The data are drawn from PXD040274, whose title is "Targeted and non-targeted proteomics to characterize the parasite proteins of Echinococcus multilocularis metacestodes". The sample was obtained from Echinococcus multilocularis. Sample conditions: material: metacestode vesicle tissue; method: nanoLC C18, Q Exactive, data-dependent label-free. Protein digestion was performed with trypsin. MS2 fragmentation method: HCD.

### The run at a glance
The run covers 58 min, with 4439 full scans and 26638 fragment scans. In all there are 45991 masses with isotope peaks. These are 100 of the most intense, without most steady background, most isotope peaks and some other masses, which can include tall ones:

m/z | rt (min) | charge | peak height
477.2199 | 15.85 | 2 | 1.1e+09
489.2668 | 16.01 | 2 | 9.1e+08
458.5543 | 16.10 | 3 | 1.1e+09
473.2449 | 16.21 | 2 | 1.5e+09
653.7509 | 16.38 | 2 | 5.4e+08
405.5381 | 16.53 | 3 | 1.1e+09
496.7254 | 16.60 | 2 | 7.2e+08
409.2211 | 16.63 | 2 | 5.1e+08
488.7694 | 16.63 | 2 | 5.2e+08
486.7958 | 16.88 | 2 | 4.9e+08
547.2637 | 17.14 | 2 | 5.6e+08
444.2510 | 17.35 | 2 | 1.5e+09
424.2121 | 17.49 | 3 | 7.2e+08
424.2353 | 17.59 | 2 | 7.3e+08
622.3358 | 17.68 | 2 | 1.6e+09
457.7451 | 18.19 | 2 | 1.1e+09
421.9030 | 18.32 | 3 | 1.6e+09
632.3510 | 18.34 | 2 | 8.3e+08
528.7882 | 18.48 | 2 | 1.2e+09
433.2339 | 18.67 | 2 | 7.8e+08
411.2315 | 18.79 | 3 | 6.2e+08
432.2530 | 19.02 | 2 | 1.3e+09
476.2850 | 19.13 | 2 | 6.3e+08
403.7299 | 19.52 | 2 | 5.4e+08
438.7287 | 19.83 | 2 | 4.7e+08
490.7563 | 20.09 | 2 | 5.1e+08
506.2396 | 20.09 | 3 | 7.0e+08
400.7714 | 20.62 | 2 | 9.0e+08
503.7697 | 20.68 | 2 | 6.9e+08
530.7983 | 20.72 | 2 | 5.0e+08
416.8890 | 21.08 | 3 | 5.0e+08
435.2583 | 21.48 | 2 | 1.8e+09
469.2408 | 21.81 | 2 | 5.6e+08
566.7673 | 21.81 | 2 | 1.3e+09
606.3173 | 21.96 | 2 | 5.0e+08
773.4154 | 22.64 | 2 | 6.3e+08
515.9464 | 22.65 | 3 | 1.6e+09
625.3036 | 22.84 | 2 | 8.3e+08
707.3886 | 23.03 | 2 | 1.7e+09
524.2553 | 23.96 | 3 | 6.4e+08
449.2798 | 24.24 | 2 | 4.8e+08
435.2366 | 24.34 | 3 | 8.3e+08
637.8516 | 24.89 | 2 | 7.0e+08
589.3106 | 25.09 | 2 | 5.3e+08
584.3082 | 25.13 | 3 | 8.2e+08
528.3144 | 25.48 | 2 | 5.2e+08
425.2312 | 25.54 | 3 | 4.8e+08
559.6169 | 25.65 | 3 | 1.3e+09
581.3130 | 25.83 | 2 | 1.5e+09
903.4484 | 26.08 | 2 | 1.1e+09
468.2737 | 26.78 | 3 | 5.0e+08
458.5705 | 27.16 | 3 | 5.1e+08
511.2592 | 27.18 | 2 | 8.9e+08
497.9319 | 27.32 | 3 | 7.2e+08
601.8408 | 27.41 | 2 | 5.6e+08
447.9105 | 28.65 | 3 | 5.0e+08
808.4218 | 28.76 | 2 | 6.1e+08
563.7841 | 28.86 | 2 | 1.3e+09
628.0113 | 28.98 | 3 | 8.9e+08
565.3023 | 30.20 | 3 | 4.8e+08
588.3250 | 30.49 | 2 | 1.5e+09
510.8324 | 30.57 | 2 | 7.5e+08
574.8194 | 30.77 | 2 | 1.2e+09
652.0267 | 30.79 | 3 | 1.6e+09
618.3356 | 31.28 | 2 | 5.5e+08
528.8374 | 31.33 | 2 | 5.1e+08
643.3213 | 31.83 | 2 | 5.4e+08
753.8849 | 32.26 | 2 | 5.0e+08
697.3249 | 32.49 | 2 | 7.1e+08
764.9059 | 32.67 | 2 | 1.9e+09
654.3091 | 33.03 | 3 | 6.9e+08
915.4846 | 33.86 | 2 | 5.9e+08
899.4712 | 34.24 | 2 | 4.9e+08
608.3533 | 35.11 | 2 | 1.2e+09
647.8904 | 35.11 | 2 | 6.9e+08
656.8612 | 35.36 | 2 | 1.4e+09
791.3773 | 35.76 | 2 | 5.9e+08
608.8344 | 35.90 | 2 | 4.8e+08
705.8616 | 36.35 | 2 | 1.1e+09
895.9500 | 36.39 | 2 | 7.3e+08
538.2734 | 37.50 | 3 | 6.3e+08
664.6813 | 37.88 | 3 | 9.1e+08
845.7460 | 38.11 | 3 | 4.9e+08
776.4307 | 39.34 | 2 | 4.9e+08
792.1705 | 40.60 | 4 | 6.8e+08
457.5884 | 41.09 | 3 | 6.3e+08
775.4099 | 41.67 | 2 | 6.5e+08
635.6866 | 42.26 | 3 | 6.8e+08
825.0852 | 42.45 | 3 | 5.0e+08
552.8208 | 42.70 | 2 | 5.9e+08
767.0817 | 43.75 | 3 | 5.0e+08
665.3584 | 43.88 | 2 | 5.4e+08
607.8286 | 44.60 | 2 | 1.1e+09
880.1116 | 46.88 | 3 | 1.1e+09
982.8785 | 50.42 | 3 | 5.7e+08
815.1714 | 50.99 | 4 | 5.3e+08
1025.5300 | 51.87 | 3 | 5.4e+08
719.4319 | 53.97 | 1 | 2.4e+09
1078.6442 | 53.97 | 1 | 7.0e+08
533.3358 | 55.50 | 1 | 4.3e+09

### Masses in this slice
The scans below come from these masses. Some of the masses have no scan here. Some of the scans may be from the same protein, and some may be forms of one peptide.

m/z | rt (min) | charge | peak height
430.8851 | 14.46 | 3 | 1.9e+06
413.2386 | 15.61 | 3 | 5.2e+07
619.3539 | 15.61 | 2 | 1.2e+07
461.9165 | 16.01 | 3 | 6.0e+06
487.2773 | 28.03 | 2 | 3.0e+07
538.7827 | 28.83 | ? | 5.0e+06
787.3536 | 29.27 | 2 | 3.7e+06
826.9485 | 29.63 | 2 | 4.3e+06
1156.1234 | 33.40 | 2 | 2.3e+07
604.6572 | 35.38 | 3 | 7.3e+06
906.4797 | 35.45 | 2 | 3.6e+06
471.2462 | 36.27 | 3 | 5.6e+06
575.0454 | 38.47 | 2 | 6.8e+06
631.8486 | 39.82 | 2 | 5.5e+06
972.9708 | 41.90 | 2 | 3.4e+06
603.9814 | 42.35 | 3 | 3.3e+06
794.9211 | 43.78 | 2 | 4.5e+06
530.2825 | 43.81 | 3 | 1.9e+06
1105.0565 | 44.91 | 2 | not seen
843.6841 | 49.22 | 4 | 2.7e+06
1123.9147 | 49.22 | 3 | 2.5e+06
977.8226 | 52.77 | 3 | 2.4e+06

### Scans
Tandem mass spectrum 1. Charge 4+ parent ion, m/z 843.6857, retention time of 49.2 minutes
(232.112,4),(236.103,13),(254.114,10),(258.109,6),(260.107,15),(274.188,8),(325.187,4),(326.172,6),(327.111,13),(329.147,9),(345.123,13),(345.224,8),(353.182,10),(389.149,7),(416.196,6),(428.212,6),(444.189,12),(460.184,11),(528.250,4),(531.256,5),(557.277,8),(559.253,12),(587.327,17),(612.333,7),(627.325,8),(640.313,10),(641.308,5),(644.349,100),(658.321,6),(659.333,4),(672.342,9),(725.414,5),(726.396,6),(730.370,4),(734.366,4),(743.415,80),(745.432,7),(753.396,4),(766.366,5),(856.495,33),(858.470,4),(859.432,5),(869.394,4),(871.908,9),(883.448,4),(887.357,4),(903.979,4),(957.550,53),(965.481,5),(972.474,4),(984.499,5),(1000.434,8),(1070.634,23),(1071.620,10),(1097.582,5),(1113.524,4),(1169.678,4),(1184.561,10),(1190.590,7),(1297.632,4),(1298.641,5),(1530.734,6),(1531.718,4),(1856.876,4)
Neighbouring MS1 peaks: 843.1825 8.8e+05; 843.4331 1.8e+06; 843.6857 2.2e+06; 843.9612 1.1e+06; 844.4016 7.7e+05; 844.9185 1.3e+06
What each peak is:
274.19: y2 +VR
345.22: y3 +A
587.33: y5 +NQ
644.35: y6 +G
743.42: y7 +V
856.50: y8 +L
957.55: y9 +T
1070.63: y10 +I
260.11: b3 +MGA
389.15: b4 +E
460.18: b5 +A
559.25: b6 +V
672.34: b7 +L
1530.73: b15
871.91: b17^2 +PD
627.33: y6-NH3
726.40: y7-NH3
232.11: a3
531.26: a6
258.11: internal-GAE
326.17: internal-PDL
327.11: internal-PSC(+57.02)-H2O
329.15: internal-GAEA
345.12: internal-PSC(+57.02)
444.19: internal-PSC(+57.02)V
557.28: internal-PSC(+57.02)VI
658.32: internal-PSC(+57.02)VIT
Best match: MGAEAVLALMDADKNPDLPSC(+57.02)VITLVGNQAVR selected as M+3
Assignment confidence: very likely
Next best: none in contention
From: ATP-dependent 6-phosphofructokinase (EmuJ_001128600, A0A068YG69)

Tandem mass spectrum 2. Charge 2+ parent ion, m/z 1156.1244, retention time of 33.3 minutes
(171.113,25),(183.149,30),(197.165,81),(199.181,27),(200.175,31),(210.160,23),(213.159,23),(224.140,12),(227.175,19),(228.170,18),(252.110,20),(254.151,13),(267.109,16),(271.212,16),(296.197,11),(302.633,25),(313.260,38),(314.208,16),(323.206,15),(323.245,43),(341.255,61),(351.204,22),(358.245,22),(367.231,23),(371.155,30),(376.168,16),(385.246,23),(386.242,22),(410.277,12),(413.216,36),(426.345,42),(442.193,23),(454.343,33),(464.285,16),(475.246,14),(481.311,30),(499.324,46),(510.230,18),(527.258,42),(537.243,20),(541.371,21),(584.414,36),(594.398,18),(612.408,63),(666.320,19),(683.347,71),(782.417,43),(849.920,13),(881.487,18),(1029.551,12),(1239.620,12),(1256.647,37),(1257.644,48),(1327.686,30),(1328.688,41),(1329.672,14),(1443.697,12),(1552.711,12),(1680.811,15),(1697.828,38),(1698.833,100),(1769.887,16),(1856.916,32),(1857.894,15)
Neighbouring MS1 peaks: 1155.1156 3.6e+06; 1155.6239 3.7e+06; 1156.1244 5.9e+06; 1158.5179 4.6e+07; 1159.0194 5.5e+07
What each peak is: nothing assigned
Best match: no peptide assigned
A peptide near this m/z would explain some peaks: KVIISAPSADAPMFVVGVNHEK, 2+, precursor 1155.12. Ions: b2 228.17, b3 341.26, y3 413.22, y4 527.26, b5 541.37, b6 612.41, y6 683.35, y7 782.42, y8 881.49, y11 1256.65, y12 1327.69, y16 1697.83

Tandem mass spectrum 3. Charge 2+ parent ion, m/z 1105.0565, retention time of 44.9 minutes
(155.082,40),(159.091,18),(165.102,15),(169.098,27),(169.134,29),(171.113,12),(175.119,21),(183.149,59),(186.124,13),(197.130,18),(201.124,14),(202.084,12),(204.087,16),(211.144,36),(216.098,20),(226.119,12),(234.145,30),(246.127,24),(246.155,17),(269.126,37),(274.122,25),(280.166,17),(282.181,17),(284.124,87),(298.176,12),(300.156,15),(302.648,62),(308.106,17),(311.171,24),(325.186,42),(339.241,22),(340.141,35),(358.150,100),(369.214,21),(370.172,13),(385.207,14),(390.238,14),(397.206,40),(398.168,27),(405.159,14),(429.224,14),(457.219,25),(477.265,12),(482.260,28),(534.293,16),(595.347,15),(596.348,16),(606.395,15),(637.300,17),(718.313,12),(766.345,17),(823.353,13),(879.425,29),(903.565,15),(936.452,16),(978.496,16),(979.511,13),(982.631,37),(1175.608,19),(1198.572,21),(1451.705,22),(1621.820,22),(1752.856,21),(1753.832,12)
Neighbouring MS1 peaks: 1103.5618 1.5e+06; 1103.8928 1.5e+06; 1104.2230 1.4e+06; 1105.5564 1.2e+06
What each peak is:
175.12: y1 +R
1175.61: y11
1451.71: y13 +FE
1621.82: y15 +GI
1752.86: y16 +M
358.15: b3 +GYH
457.22: b4 +V
340.14: b3-H2O
429.22: a4
Best match: GYHVMGIFEGFQGLVNGEVR
Assignment confidence: toss-up
Next best: none in contention
From: ATP-dependent 6-phosphofructokinase (EmuJ_001128600, A0A068YG69), if the peptide is right

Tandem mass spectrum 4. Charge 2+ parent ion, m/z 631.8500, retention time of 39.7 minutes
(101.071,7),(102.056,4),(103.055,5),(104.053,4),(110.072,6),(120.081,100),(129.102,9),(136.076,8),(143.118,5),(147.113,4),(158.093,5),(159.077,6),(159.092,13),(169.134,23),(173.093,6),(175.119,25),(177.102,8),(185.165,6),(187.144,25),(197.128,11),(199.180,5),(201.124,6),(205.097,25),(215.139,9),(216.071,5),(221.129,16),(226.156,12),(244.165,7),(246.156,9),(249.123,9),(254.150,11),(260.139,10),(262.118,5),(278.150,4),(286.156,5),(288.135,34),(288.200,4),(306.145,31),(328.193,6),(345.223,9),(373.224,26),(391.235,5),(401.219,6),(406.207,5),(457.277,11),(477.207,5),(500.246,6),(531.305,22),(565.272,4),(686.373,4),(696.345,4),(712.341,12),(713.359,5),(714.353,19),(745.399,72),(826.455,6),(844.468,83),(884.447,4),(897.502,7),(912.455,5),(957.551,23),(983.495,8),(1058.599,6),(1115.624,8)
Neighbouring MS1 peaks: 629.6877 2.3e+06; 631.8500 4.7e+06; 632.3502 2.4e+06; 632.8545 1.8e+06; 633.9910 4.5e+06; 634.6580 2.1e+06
What each peak is:
175.12: y1 +R
246.16: y2 +A
345.22: y3 +V
531.31: y4 +W
745.40: y6 +DV
844.47: y7 +V
957.55: y8 +I
1058.60: y9 +T
1115.62: y10 +G
205.10: b2 +FG
306.15: b3 +T
158.09: y1-NH3
826.46: y7-H2O
288.14: b3-H2O
401.22: b4-H2O
177.10: a2
278.15: a3
159.08: internal-GT
187.14: internal-TI-CO
197.13: internal-TI-H2O
215.14: internal-TI
286.16: internal-VW
120.08: immonium F
159.09: immonium W
Best match: FGTIVDVWVAR
Assignment confidence: near certain
Next best: none in contention
From: Arginine:serine rich splicing factor (EmuJ_000446400, A0A068Y4L5)

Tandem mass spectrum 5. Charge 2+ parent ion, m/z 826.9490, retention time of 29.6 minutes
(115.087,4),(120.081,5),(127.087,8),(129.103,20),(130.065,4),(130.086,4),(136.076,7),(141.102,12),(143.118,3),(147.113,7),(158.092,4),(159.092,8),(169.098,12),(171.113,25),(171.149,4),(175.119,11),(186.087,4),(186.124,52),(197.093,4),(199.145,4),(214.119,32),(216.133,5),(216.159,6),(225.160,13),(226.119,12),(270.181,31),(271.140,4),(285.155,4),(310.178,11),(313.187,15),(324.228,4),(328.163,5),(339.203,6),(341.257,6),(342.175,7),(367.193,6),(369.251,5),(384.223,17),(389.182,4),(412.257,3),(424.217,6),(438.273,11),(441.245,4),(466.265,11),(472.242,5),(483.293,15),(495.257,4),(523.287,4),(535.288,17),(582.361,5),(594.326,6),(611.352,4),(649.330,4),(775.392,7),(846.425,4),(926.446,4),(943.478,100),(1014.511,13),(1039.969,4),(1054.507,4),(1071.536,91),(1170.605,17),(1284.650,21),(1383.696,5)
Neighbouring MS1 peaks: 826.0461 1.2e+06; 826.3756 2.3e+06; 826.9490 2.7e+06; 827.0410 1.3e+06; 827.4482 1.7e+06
What each peak is:
175.12: y1 +R
775.39: y8
846.43: y9 +A
943.48: y10 +P
472.24: y10^2
1014.51: y11 +A
1071.54: y12 +G
1170.61: y13 +V
1284.65: y14 +N
171.11: b2 +VA
270.18: b3 +V
369.25: b4 +V
483.29: b5 +N
582.36: b6 +V
158.09: y1-NH3
926.45: y10-NH3
1054.51: y12-NH3
466.27: b5-NH3
143.12: a2
341.26: a4
141.10: internal-AP-CO
169.10: internal-AP
171.15: internal-VV-CO
186.09: internal-NA
186.12: internal-VN-CO
199.15: internal-VV
214.12: internal-VN
226.12: internal-GAP
271.14: internal-NVG
285.16: internal-VNA
313.19: internal-VVN
328.16: internal-GGVN
342.18: internal-NVGA
384.22: internal-AVVN
412.26: internal-VVNV
Best match: VAVVNVGAPAGGVNAAMR
Assignment confidence: near certain
Next best: none in contention
From: ATP-dependent 6-phosphofructokinase (EmuJ_001128600, A0A068YG69)

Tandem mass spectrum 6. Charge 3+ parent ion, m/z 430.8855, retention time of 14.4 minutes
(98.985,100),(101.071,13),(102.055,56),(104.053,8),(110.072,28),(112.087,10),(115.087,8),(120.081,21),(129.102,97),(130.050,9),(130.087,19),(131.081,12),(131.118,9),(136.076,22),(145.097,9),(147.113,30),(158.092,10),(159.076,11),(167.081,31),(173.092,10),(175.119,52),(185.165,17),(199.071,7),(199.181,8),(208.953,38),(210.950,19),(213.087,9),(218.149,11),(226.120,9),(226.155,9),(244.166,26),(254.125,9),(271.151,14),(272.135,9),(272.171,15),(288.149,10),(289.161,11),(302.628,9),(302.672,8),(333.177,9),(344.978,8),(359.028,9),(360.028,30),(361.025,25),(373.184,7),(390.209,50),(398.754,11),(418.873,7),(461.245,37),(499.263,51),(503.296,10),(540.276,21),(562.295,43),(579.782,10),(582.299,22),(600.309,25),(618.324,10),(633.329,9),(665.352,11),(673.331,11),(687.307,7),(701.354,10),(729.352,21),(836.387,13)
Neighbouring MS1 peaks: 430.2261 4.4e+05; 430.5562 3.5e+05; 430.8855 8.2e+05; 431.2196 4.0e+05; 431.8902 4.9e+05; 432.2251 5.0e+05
What each peak is:
175.12: y1 +R
289.16: y2 +N
390.21: y3 +T
461.25: y4 +A
562.30: y5 +T
271.15: b2 +NR
499.26: b4 +LD
600.31: b5 +T
729.35: b6 +E
158.09: y1-NH3
272.14: y2-NH3
373.18: y3-NH3
673.33: y6-H2O
254.13: b2-NH3
582.30: b5-H2O
701.35: a6
102.06: immonium E
112.09: immonium R-NH3
Best match: NRLDTETATNR
Assignment confidence: near certain
Next best: none in contention
From: Rab GTPase binding effector protein 1 (A0A068Y257)

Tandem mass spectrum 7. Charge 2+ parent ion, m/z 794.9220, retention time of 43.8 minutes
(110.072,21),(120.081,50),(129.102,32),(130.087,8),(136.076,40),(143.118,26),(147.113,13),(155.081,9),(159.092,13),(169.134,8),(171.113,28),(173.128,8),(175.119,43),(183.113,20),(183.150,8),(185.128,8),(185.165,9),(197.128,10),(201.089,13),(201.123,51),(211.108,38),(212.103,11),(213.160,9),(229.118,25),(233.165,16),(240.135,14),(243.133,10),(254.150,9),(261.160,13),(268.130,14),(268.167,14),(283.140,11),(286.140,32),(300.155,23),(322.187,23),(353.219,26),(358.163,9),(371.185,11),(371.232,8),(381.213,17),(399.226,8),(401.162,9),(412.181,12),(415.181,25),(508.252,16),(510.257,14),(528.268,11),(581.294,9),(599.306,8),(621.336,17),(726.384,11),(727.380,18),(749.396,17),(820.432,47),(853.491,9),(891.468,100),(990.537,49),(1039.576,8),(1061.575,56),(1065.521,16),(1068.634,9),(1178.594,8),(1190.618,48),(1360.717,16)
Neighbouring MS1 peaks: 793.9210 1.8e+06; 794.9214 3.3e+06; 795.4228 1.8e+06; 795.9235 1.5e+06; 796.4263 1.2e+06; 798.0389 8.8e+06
What each peak is:
175.12: y1 +R
322.19: y2 +F
508.25: y4 +GE
621.34: y5 +L
749.40: y6 +Q
820.43: y7 +A
891.47: y8 +A
990.54: y9 +V
1061.58: y10 +A
1190.62: y11 +E
1360.72: y13 +GL
229.12: b2 +EV
286.14: b3 +G
399.23: b4 +L
528.27: b5 +E
599.31: b6 +A
211.11: b2-H2O
268.13: b3-H2O
381.21: b4-H2O
510.26: b5-H2O
581.29: b6-H2O
201.12: a2
371.23: a4
143.12: internal-GL-CO
171.11: internal-GL
201.09: internal-EA
243.13: internal-LE
300.16: internal-GLE
120.08: immonium F
Best match: EVGLEAVAAQLGEFR
Assignment confidence: near certain
Next best: none in contention
From: ATP-dependent 6-phosphofructokinase (EmuJ_001128600, A0A068YG69)

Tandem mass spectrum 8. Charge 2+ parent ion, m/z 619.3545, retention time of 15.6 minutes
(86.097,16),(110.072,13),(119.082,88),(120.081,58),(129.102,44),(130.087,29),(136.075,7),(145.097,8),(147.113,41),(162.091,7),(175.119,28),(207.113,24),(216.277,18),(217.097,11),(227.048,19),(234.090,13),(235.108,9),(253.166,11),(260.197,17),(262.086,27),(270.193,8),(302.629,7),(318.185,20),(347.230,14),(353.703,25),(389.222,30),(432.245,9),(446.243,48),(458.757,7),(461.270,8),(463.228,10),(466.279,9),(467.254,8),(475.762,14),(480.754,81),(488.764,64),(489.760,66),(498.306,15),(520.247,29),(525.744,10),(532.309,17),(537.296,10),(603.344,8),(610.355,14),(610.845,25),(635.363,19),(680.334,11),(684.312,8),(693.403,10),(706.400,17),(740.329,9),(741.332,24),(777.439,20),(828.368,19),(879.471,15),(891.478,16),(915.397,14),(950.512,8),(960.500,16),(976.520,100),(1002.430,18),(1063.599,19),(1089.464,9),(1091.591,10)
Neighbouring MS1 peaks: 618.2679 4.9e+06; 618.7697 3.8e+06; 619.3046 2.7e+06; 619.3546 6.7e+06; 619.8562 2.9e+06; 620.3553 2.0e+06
What each peak is:
147.11: y1 +K
260.20: y2 +L
347.23: y3 +S
461.27: y4 +N
532.31: y5 +A
603.34: y6 +A
270.19: b2 +LR
498.31: b4 +VE
635.36: b5 +H
318.19: b5^2
706.40: b6 +A
353.70: b6^2
777.44: b7 +A
389.22: b7^2
891.48: b8 +N
446.24: b8^2
489.76: b9^2 +S
1091.59: b10 +L
129.10: y1-H2O
130.09: y1-NH3
950.51: y9-H2O
253.17: b2-NH3
960.50: b9-H2O
480.75: b9-H2O^2
537.30: b10-H2O^2
1063.60: a10
610.36: precursor-H2O^2
610.85: precursor-NH3^2
86.10: immonium L/I
110.07: immonium H
Best match: LRVEHAANSLK
Assignment confidence: near certain
Next best: none in contention
From: Arginine:serine rich splicing factor (EmuJ_000446400, A0A068Y4L5)
Likely interfering peptide: TC(+57.02)PGEQVYKR, 2+, precursor 619.30. Ions: y1 175.12, b2 262.09, y3 466.28, y5 693.40, y7 879.47, y8 976.52

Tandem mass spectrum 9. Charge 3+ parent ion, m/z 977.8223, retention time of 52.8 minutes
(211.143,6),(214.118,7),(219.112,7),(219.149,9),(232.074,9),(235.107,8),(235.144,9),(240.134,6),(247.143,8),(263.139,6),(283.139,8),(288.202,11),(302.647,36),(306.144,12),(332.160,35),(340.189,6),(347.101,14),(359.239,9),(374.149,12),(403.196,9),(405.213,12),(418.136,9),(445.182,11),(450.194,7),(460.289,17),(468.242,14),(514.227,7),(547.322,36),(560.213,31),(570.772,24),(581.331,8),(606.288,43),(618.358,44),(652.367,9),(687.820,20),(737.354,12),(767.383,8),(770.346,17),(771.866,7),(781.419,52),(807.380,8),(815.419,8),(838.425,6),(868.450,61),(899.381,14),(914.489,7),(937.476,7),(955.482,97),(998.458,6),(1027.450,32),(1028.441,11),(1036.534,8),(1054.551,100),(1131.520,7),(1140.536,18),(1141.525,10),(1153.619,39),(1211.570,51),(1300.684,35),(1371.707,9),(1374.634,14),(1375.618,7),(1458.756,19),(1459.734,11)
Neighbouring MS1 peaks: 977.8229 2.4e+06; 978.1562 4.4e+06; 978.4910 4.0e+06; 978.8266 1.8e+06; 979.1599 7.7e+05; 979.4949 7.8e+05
What each peak is:
288.20: y2 +LR
359.24: y3 +A
460.29: y4 +T
547.32: y5 +S
618.36: y6 +A
781.42: y7 +Y
868.45: y8 +S
955.48: y9 +S
1054.55: y10 +V
1153.62: y11 +V
1300.68: y12 +F
1458.76: y14 +SA
214.12: b3 +AAA
374.15: b4 +C(+57.02)
445.18: b5 +A
560.21: b6 +D
770.35: b8 +PL
1027.45: b10 +EQ
1140.54: b11 +L
1211.57: b12 +A
1374.63: b13 +Y
937.48: y9-H2O
1036.53: y10-H2O
211.14: internal-PL
219.11: internal-AF
219.15: internal-FV-CO
232.07: internal-AC(+57.02)
235.11: internal-AY
235.14: internal-YV-CO
247.14: internal-FV
263.14: internal-YV
306.14: internal-SAF
347.10: internal-C(+57.02)AD
405.21: internal-VSAF
418.14: internal-AC(+57.02)AD
468.24: internal-PLEQ
581.33: internal-PLEQL
652.37: internal-PLEQLA
Best match: AAAC(+57.02)ADPLEQLAYVSAFVVSSYASTALR
Assignment confidence: near certain
Next best: none in contention
From: Oxysterol-binding protein (EmuJ_000850900, A0A068YCB1)

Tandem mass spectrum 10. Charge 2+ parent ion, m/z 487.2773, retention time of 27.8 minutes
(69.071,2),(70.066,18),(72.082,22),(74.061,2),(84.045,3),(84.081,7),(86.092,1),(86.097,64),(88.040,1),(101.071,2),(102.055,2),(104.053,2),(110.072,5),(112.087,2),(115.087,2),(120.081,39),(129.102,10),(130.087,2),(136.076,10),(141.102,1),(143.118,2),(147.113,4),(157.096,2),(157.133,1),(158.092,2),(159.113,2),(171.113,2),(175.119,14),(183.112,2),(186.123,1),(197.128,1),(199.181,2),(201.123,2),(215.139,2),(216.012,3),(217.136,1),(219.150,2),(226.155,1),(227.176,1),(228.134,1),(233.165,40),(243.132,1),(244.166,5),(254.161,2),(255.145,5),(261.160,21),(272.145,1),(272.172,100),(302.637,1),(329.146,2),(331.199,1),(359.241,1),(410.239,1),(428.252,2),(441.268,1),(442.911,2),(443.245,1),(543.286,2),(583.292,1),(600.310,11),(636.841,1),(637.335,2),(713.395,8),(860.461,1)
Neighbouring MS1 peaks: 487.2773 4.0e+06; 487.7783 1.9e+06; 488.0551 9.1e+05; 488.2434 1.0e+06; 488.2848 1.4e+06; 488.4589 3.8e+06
What each peak is:
175.12: y1 +R
272.17: y2 +P
543.29: y5 +GVD
272.15: y5^2
600.31: y6 +G
713.40: y7 +I
860.46: y8 +F
261.16: b2 +IF
158.09: y1-NH3
254.16: y2-H2O
255.15: y2-NH3
233.17: a2
129.10: internal-GV-CO
143.12: internal-IG-CO
157.10: internal-GV
171.11: internal-IG
228.13: internal-IGG
329.15: internal-GGVD
70.07: immonium P
72.08: immonium V
86.10: immonium L/I
88.04: immonium D
112.09: immonium R-NH3
120.08: immonium F
Best match: IFIGGVDPR
Assignment confidence: near certain
Next best: none in contention
From: Arginine:serine rich splicing factor (EmuJ_000446400, A0A068Y4L5)

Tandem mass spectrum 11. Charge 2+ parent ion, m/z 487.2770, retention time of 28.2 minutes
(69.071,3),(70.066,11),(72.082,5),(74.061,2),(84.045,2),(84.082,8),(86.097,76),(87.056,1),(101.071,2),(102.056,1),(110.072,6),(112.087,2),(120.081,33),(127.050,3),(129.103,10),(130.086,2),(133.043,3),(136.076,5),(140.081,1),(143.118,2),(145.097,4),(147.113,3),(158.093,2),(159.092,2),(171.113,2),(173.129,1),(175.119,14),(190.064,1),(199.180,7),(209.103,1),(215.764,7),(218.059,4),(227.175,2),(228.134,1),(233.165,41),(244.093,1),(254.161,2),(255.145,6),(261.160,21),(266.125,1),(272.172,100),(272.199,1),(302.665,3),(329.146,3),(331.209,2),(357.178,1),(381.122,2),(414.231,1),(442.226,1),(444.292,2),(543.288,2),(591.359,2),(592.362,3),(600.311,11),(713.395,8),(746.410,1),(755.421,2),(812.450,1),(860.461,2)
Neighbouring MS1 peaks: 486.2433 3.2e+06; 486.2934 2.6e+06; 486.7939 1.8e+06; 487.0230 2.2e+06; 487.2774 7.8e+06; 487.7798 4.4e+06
Same precursor as scan 10 and at about the same time. The peaks in common include that scan's b2, y1, y2, y5, y6, y7 and y8.
What each peak is:
175.12: y1 +R
272.17: y2 +P
543.29: y5 +GVD
600.31: y6 +G
713.40: y7 +I
860.46: y8 +F
261.16: b2 +IF
158.09: y1-NH3
254.16: y2-H2O
255.15: y2-NH3
233.17: a2
143.12: internal-IG-CO
171.11: internal-IG
228.13: internal-IGG
329.15: internal-GGVD
70.07: immonium P
72.08: immonium V
86.10: immonium L/I
112.09: immonium R-NH3
120.08: immonium F
Best match: IFIGGVDPR
Assignment confidence: near certain
Next best: none in contention
From: Arginine:serine rich splicing factor (EmuJ_000446400, A0A068Y4L5)

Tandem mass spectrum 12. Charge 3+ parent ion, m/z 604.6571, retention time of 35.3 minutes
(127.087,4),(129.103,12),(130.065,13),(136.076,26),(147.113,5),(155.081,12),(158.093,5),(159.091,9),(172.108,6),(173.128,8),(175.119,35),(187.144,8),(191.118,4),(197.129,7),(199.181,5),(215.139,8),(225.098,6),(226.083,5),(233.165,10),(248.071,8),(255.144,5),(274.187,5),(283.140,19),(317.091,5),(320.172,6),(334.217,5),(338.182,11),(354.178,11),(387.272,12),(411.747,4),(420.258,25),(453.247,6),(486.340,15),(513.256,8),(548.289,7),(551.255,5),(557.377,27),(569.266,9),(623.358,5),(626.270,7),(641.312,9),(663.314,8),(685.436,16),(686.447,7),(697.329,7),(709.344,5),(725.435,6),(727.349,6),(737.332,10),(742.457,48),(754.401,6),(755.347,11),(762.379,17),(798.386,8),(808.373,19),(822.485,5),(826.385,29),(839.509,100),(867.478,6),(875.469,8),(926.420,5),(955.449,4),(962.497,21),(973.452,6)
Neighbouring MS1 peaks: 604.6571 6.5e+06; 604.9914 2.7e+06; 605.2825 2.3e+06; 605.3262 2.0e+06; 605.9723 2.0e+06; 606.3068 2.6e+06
What each peak is:
175.12: y1 +R
274.19: y2 +V
387.27: y3 +L
486.34: y4 +V
557.38: y5 +A
685.44: y6 +Q
742.46: y7 +G
839.51: y8 +P
420.26: y8^2
338.18: b3 +SIH
569.27: b6 +SGS
755.35: b7 +W
826.39: b8 +A
973.45: b9 +F
158.09: y1-NH3
725.44: y7-NH3
822.49: y8-NH3
411.75: y8-NH3^2
320.17: b3-H2O
551.26: b6-H2O
737.33: b7-H2O
808.37: b8-H2O
955.45: b9-H2O
173.13: a2
727.35: a7
798.39: a8
127.09: internal-PG-CO
155.08: internal-PG
225.10: internal-HS
283.14: internal-PGQ
354.18: internal-PGQA
453.25: internal-PGQAV
159.09: immonium W
Best match: SIHSGSWAFPGQAVLVR
Assignment confidence: near certain
Next best: none in contention
From: Oxysterol-binding protein (EmuJ_000850900, A0A068YCB1)

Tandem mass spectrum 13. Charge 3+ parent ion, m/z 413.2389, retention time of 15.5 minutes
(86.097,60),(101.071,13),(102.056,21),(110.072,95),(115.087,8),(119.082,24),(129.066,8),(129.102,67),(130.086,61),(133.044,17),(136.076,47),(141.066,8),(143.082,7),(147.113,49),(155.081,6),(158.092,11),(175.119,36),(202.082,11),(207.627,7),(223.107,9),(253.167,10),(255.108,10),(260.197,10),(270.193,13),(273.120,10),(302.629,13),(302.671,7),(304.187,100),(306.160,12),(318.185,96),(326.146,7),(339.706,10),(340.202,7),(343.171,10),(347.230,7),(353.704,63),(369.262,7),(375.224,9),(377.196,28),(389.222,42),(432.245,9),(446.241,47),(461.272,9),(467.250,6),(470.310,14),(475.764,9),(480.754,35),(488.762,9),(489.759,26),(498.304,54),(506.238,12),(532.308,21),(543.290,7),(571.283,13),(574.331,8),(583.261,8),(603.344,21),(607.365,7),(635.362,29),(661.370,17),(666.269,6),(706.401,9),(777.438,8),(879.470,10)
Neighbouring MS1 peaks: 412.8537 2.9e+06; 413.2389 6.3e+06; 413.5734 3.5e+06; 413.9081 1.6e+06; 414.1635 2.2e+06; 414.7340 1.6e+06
The same neutral mass as scan 8, in a different charge state and at about the same time. The peaks in common include that scan's b8^2, b9^2, y1, y2, y3, y4, y5 and y6.
What each peak is:
147.11: y1 +K
260.20: y2 +L
347.23: y3 +S
461.27: y4 +N
532.31: y5 +A
603.34: y6 +A
270.19: b2 +LR
369.26: b3 +V
498.30: b4 +E
635.36: b5 +H
318.19: b5^2
706.40: b6 +A
353.70: b6^2
777.44: b7 +A
389.22: b7^2
446.24: b8^2 +N
489.76: b9^2 +S
129.10: y1-H2O
130.09: y1-NH3
253.17: b2-NH3
480.75: b9-H2O^2
470.31: a4
607.37: a5
115.09: internal-AA-CO
143.08: internal-AA
202.08: internal-NS
255.11: internal-ANS-H2O
273.12: internal-ANS
86.10: immonium L/I
102.06: immonium E
110.07: immonium H
Best match: LRVEHAANSLK
Assignment confidence: near certain
Next best: none in contention
From: Arginine:serine rich splicing factor (EmuJ_000446400, A0A068Y4L5)

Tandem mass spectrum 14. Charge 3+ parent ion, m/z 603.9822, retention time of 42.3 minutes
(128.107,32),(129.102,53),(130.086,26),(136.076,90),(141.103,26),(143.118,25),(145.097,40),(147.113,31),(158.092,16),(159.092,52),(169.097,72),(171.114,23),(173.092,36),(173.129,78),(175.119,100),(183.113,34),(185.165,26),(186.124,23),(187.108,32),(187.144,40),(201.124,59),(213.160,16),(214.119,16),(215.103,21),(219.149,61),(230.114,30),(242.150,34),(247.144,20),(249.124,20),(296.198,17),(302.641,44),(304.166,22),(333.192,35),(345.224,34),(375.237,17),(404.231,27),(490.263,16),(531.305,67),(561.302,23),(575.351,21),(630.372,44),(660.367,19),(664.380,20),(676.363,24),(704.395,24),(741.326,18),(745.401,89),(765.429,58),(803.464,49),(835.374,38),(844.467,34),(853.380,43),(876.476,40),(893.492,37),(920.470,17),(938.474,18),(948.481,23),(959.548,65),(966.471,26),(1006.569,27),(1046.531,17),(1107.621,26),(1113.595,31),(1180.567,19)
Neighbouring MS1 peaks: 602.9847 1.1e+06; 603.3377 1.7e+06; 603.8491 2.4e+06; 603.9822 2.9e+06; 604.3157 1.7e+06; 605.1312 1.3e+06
Compared with scan 4, this peptide measures about 547.24 Da heavier. The peaks in common include scan 4's y1, y3, y4, y6 and y7. Shifted by that mass: that scan's b3 to 853.38 (b7 here).
What each peak is:
175.12: y1 +R
345.22: y3 +VA
531.31: y4 +W
630.37: y5 +V
745.40: y6 +D
844.47: y7 +V
853.38: b7
966.47: b8 +I
1180.57: b10 +VD
158.09: y1-NH3
835.37: b7-H2O
249.12: a2
938.47: a8
159.09: immonium W
Best match: EFDRFGTIVDVWVAR
Assignment confidence: near certain
Next best: none in contention
From: Arginine:serine rich splicing factor (EmuJ_000446400, A0A068Y4L5)

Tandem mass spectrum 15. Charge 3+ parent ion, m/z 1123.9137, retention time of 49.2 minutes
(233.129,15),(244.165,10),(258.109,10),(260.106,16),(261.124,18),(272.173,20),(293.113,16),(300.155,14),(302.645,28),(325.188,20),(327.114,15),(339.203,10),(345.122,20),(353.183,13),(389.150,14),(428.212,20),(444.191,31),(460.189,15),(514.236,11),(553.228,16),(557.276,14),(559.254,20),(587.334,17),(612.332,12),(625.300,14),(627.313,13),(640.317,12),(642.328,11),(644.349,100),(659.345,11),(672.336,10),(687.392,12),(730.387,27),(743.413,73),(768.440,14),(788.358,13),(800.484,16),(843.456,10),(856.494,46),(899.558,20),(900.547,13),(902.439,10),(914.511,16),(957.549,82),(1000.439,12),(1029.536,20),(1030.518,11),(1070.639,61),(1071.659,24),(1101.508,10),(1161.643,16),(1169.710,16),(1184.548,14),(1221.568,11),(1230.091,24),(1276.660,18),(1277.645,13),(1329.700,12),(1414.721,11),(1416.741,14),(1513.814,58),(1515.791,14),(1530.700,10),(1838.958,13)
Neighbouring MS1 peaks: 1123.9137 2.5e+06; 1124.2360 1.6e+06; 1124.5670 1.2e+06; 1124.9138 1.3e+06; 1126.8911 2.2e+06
What each peak is:
587.33: y5
644.35: y6 +G
743.41: y7 +V
856.49: y8 +L
957.55: y9 +T
1070.64: y10 +I
1169.71: y11 +V
1416.74: y13 +SC(+57.02)
1513.81: y14 +P
1838.96: y17 +PDL
260.11: b3 +MGA
389.15: b4 +E
460.19: b5 +A
559.25: b6 +V
672.34: b7 +L
1530.70: b15
627.31: y6-NH3
258.11: internal-GAE
300.16: internal-EAV
327.11: internal-PSC(+57.02)-H2O
345.12: internal-PSC(+57.02)
444.19: internal-PSC(+57.02)V
557.28: internal-PSC(+57.02)VI
Best match: MGAEAVLALMDADKNPDLPSC(+57.02)VITLVGNQAVR selected as M+1
Assignment confidence: very likely
Next best: none in contention
From: ATP-dependent 6-phosphofructokinase (EmuJ_001128600, A0A068YG69)

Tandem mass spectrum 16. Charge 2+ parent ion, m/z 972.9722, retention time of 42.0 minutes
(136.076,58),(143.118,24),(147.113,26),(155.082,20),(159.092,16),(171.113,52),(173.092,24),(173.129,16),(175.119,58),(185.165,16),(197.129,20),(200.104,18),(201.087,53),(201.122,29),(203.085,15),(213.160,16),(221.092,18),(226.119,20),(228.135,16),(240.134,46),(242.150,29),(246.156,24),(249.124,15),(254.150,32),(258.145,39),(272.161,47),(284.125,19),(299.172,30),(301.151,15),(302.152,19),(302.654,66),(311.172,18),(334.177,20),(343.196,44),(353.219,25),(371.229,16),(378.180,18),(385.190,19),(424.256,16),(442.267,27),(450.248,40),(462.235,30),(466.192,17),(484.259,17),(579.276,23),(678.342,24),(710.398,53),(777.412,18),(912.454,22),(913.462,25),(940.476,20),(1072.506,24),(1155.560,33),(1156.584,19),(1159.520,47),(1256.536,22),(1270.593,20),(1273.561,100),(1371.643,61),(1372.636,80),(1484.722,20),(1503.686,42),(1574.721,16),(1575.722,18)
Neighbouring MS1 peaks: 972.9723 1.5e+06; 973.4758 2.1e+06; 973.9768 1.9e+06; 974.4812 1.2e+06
What each peak is:
175.12: y1 +R
246.16: y2 +A
450.25: y4 +GF
710.40: y6 +FL
912.45: y8 +SD
1159.52: y10 +SC(+57.02)
1273.56: y11 +N
1372.64: y12 +V
1503.69: y13 +M
1574.72: y14 +A
171.11: b2 +VA
258.15: b3 +S
371.23: b4 +L
442.27: b5 +A
1256.54: y11-NH3
240.13: b3-H2O
353.22: b4-H2O
424.26: b5-H2O
143.12: a2
173.13: internal-SL-CO
201.12: internal-SL
203.09: internal-AM
254.15: internal-ASL-H2O
272.16: internal-ASL
301.15: internal-VNS
302.15: internal-AMV
343.20: internal-ASLA
913.46: y8 13C
1575.72: y14 13C
Best match: VASLAMVNSC(+57.02)SDFLGFAR
Assignment confidence: near certain
Next best: none in contention
From: Oxysterol-binding protein (EmuJ_000850900, A0A068YCB1)
Likely interfering peptide: YGIQITDSQYVVLC(+57.02)MR, 2+, precursor 973.48. Ions: b2 221.09, b3 334.18, b4 462.24, y3 466.19, y4 579.28, y5 678.34, y6 777.41, y7 940.48, y9 1155.56, y10 1270.59, y11 1371.64, y12 1484.72

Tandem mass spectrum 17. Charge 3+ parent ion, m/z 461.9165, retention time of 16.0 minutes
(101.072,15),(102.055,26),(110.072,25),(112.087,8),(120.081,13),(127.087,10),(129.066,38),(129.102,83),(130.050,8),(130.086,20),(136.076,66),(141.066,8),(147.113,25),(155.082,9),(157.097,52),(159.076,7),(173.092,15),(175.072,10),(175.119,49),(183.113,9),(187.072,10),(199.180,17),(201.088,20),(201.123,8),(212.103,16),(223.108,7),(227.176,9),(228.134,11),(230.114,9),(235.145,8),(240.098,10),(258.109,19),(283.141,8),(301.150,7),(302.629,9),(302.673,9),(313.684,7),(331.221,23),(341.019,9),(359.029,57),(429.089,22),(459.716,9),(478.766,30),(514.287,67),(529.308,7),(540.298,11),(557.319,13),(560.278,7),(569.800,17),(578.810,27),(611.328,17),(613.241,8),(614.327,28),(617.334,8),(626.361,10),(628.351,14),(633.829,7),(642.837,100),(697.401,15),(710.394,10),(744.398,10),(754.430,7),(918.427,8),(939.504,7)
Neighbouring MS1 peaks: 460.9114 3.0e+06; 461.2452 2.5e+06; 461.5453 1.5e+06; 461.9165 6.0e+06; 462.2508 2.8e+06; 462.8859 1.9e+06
What each peak is:
175.12: y1 +R
331.22: y2 +R
557.32: y4 +PE
628.35: y5 +A
478.77: y9^2
514.29: y10^2 +A
578.81: y11^2 +E
614.33: y12^2 +A
642.84: y13^2 +G
157.10: b2 +VG
228.13: b3 +A
611.33: y5-NH3
710.39: y6-NH3
939.50: y9-NH3
569.80: y11-H2O^2
633.83: y13-H2O^2
129.10: a2
101.07: internal-GA-CO
129.07: internal-GA
141.07: internal-GT-H2O
155.08: internal-TA-H2O
159.08: internal-GT
173.09: internal-TA
201.09: internal-AE
212.10: internal-AGT-H2O
230.11: internal-AGT
240.10: internal-GAE-H2O
258.11: internal-GAE
301.15: internal-AGTA
102.06: immonium E
112.09: immonium R-NH3
Best match: VGAEAGTAVAPERR
Assignment confidence: near certain
Next best: none in contention
From: Oxysterol-binding protein (EmuJ_000850900, A0A068YCB1)

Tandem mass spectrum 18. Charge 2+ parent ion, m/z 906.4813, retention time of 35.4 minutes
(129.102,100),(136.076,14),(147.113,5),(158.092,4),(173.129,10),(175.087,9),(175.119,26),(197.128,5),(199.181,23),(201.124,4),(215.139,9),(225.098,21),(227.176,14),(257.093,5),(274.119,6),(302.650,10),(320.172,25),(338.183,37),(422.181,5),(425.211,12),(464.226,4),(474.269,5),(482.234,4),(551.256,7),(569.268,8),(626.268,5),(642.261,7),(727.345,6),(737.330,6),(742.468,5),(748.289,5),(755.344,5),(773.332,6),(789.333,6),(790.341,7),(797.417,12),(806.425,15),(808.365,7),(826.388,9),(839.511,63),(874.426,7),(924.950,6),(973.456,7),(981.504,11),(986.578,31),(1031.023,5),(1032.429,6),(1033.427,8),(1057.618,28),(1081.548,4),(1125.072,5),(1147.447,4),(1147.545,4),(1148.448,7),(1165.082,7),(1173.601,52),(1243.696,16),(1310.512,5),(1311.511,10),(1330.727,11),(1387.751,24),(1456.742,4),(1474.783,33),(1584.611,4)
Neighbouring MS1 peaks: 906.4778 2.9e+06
Same neutral mass as scan 12, at another charge and at about the same time. The peaks in common include scan 12's b3, b6, b7, b8, b9, y1 and y8.
What each peak is:
175.12: y1 +R
839.51: y8
986.58: y9 +F
1057.62: y10 +A
1243.70: y11 +W
1330.73: y12 +S
1387.75: y13 +G
1474.78: y14 +S
806.43: y15^2 +H
201.12: b2 +SI
338.18: b3 +H
425.21: b4 +S
482.23: b5 +G
569.27: b6 +S
755.34: b7 +W
826.39: b8 +A
973.46: b9 +F
158.09: y1-NH3
797.42: y15-H2O^2
320.17: b3-H2O
464.23: b5-H2O
551.26: b6-H2O
173.13: a2
225.10: internal-HS
274.12: internal-SW
Best match: SIHSGSWAFPGQAVLVR
Assignment confidence: near certain
Next best: none in contention
From: Oxysterol-binding protein (EmuJ_000850900, A0A068YCB1)

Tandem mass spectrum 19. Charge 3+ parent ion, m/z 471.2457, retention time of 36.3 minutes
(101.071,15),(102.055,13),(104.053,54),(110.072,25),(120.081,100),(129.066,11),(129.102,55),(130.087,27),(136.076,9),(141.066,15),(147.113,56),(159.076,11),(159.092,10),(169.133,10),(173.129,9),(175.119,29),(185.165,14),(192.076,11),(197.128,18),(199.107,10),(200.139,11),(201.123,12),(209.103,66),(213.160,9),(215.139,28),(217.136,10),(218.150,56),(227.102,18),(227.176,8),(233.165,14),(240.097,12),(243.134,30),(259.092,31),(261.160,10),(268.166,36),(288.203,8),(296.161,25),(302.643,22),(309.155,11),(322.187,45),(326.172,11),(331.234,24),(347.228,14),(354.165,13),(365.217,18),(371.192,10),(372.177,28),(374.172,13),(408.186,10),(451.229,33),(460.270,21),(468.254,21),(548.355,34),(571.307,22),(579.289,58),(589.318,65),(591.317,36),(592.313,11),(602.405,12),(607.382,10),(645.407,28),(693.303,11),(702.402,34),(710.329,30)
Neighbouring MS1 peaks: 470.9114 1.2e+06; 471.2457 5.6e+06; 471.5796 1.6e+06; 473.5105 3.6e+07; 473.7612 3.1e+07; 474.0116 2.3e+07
What each peak is:
147.11: y1 +K
218.15: y2 +A
331.23: y3 +L
589.32: y5 +EE
702.40: y6 +I
209.10: b2 +AH
322.19: b3 +L
451.23: b4 +E
579.29: b5 +Q
710.33: b6 +M
129.10: y1-H2O
130.09: y1-NH3
200.14: y2-H2O
201.12: y2-NH3
571.31: y5-H2O
693.30: b6-NH3
215.14: internal-LE-CO
243.13: internal-LE
259.09: internal-EE
354.17: internal-IEE-H2O
371.19: internal-LEQ
372.18: internal-IEE
374.17: internal-MIE
101.07: immonium Q
102.06: immonium E
104.05: immonium M
110.07: immonium H
Best match: AHLEQMIEELAK
Assignment confidence: near certain
Next best: none in contention
From: Oxysterol-binding protein (EmuJ_000850900, A0A068YCB1)

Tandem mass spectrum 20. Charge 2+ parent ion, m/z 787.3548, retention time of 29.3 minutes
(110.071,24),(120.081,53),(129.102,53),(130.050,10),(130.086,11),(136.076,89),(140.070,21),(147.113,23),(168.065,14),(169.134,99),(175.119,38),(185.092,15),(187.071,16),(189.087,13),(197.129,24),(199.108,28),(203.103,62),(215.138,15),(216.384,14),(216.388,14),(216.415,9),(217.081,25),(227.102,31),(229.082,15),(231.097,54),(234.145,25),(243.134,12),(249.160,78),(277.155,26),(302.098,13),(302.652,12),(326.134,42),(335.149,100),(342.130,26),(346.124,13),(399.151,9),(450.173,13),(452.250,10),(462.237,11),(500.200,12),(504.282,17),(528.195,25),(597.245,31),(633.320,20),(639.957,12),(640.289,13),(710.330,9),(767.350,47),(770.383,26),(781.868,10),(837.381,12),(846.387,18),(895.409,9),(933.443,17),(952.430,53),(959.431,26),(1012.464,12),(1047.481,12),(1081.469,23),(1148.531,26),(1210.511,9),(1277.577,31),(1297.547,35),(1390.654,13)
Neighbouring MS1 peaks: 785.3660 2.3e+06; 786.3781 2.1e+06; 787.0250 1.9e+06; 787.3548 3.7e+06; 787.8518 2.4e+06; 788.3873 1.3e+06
What each peak is:
175.12: y1 +R
335.15: y2 +C(+57.02)
450.17: y3 +D
597.25: y4 +F
710.33: y5 +I
767.35: y6 +G
895.41: y7 +Q
952.43: y8 +G
1081.47: y9 +E
1210.51: y10 +E
1297.55: y11 +S
277.16: b2 +LY
249.16: a2
346.12: internal-SEE
120.08: immonium F
136.08: immonium Y
Best match: LYSEEGQGIFDC(+57.02)R
Assignment confidence: near certain
Next best: none in contention
From: ATP-dependent 6-phosphofructokinase (EmuJ_001128600, A0A068YG69)

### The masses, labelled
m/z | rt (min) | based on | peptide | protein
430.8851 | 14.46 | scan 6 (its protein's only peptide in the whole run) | NRLDTETATNR | Rab GTPase binding effector protein 1 (A0A068Y257) (rests on one peptide)
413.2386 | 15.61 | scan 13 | LRVEHAANSLK | Arginine:serine rich splicing factor (A0A068Y4L5)
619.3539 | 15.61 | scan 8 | LRVEHAANSLK | Arginine:serine rich splicing factor (A0A068Y4L5)
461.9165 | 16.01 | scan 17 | VGAEAGTAVAPERR | Oxysterol-binding protein (A0A068YCB1)
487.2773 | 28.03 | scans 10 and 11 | IFIGGVDPR | Arginine:serine rich splicing factor (A0A068Y4L5)
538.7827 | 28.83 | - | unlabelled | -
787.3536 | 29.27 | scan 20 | LYSEEGQGIFDC(+57.02)R | ATP-dependent 6-phosphofructokinase (A0A068YG69)
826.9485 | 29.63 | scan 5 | VAVVNVGAPAGGVNAAMR | ATP-dependent 6-phosphofructokinase (A0A068YG69)
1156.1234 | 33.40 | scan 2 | unlabelled | -
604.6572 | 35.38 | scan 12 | SIHSGSWAFPGQAVLVR | Oxysterol-binding protein (A0A068YCB1)
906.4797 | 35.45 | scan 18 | SIHSGSWAFPGQAVLVR | Oxysterol-binding protein (A0A068YCB1)
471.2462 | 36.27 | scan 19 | AHLEQMIEELAK | Oxysterol-binding protein (A0A068YCB1)
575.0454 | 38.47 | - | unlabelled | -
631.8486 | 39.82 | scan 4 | FGTIVDVWVAR | Arginine:serine rich splicing factor (A0A068Y4L5)
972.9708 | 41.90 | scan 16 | VASLAMVNSC(+57.02)SDFLGFAR | Oxysterol-binding protein (A0A068YCB1)
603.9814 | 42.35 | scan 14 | EFDRFGTIVDVWVAR | Arginine:serine rich splicing factor (A0A068Y4L5)
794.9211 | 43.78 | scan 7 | EVGLEAVAAQLGEFR | ATP-dependent 6-phosphofructokinase (A0A068YG69)
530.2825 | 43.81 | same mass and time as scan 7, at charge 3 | EVGLEAVAAQLGEFR | ATP-dependent 6-phosphofructokinase (A0A068YG69)
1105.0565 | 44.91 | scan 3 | GYHVMGIFEGFQGLVNGEVR (uncertain) | ATP-dependent 6-phosphofructokinase (A0A068YG69), if the peptide is right
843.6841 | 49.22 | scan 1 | MGAEAVLALMDADKNPDLPSC(+57.02)VITLVGNQAVR selected as M+3 | ATP-dependent 6-phosphofructokinase (A0A068YG69)
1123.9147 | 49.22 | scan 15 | MGAEAVLALMDADKNPDLPSC(+57.02)VITLVGNQAVR selected as M+1 | ATP-dependent 6-phosphofructokinase (A0A068YG69)
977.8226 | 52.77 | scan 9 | AAAC(+57.02)ADPLEQLAYVSAFVVSSYASTALR | Oxysterol-binding protein (A0A068YCB1)

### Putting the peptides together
- Scans 1, 5, 7, 15 and 20: 4 peptides of ATP-dependent 6-phosphofructokinase (EmuJ_001128600, A0A068YG69). These scans cover residues 354-385, 444-461, 517-531 and 685-697 of its 814 residues. Scan 3 may belong here too.
- Scans 4, 8, 10, 11, 13 and 14: 4 peptides of Arginine:serine rich splicing factor (EmuJ_000446400, A0A068Y4L5). These scans cover residues 13-21, 30-44 and 77-87 of its 314 residues.
- Scans 9, 12, 16, 17, 18 and 19: 5 peptides of Oxysterol-binding protein (EmuJ_000850900, A0A068YCB1). These scans cover residues 104-121, 139-150, 163-179, 330-343 and 411-438 of its 776 residues.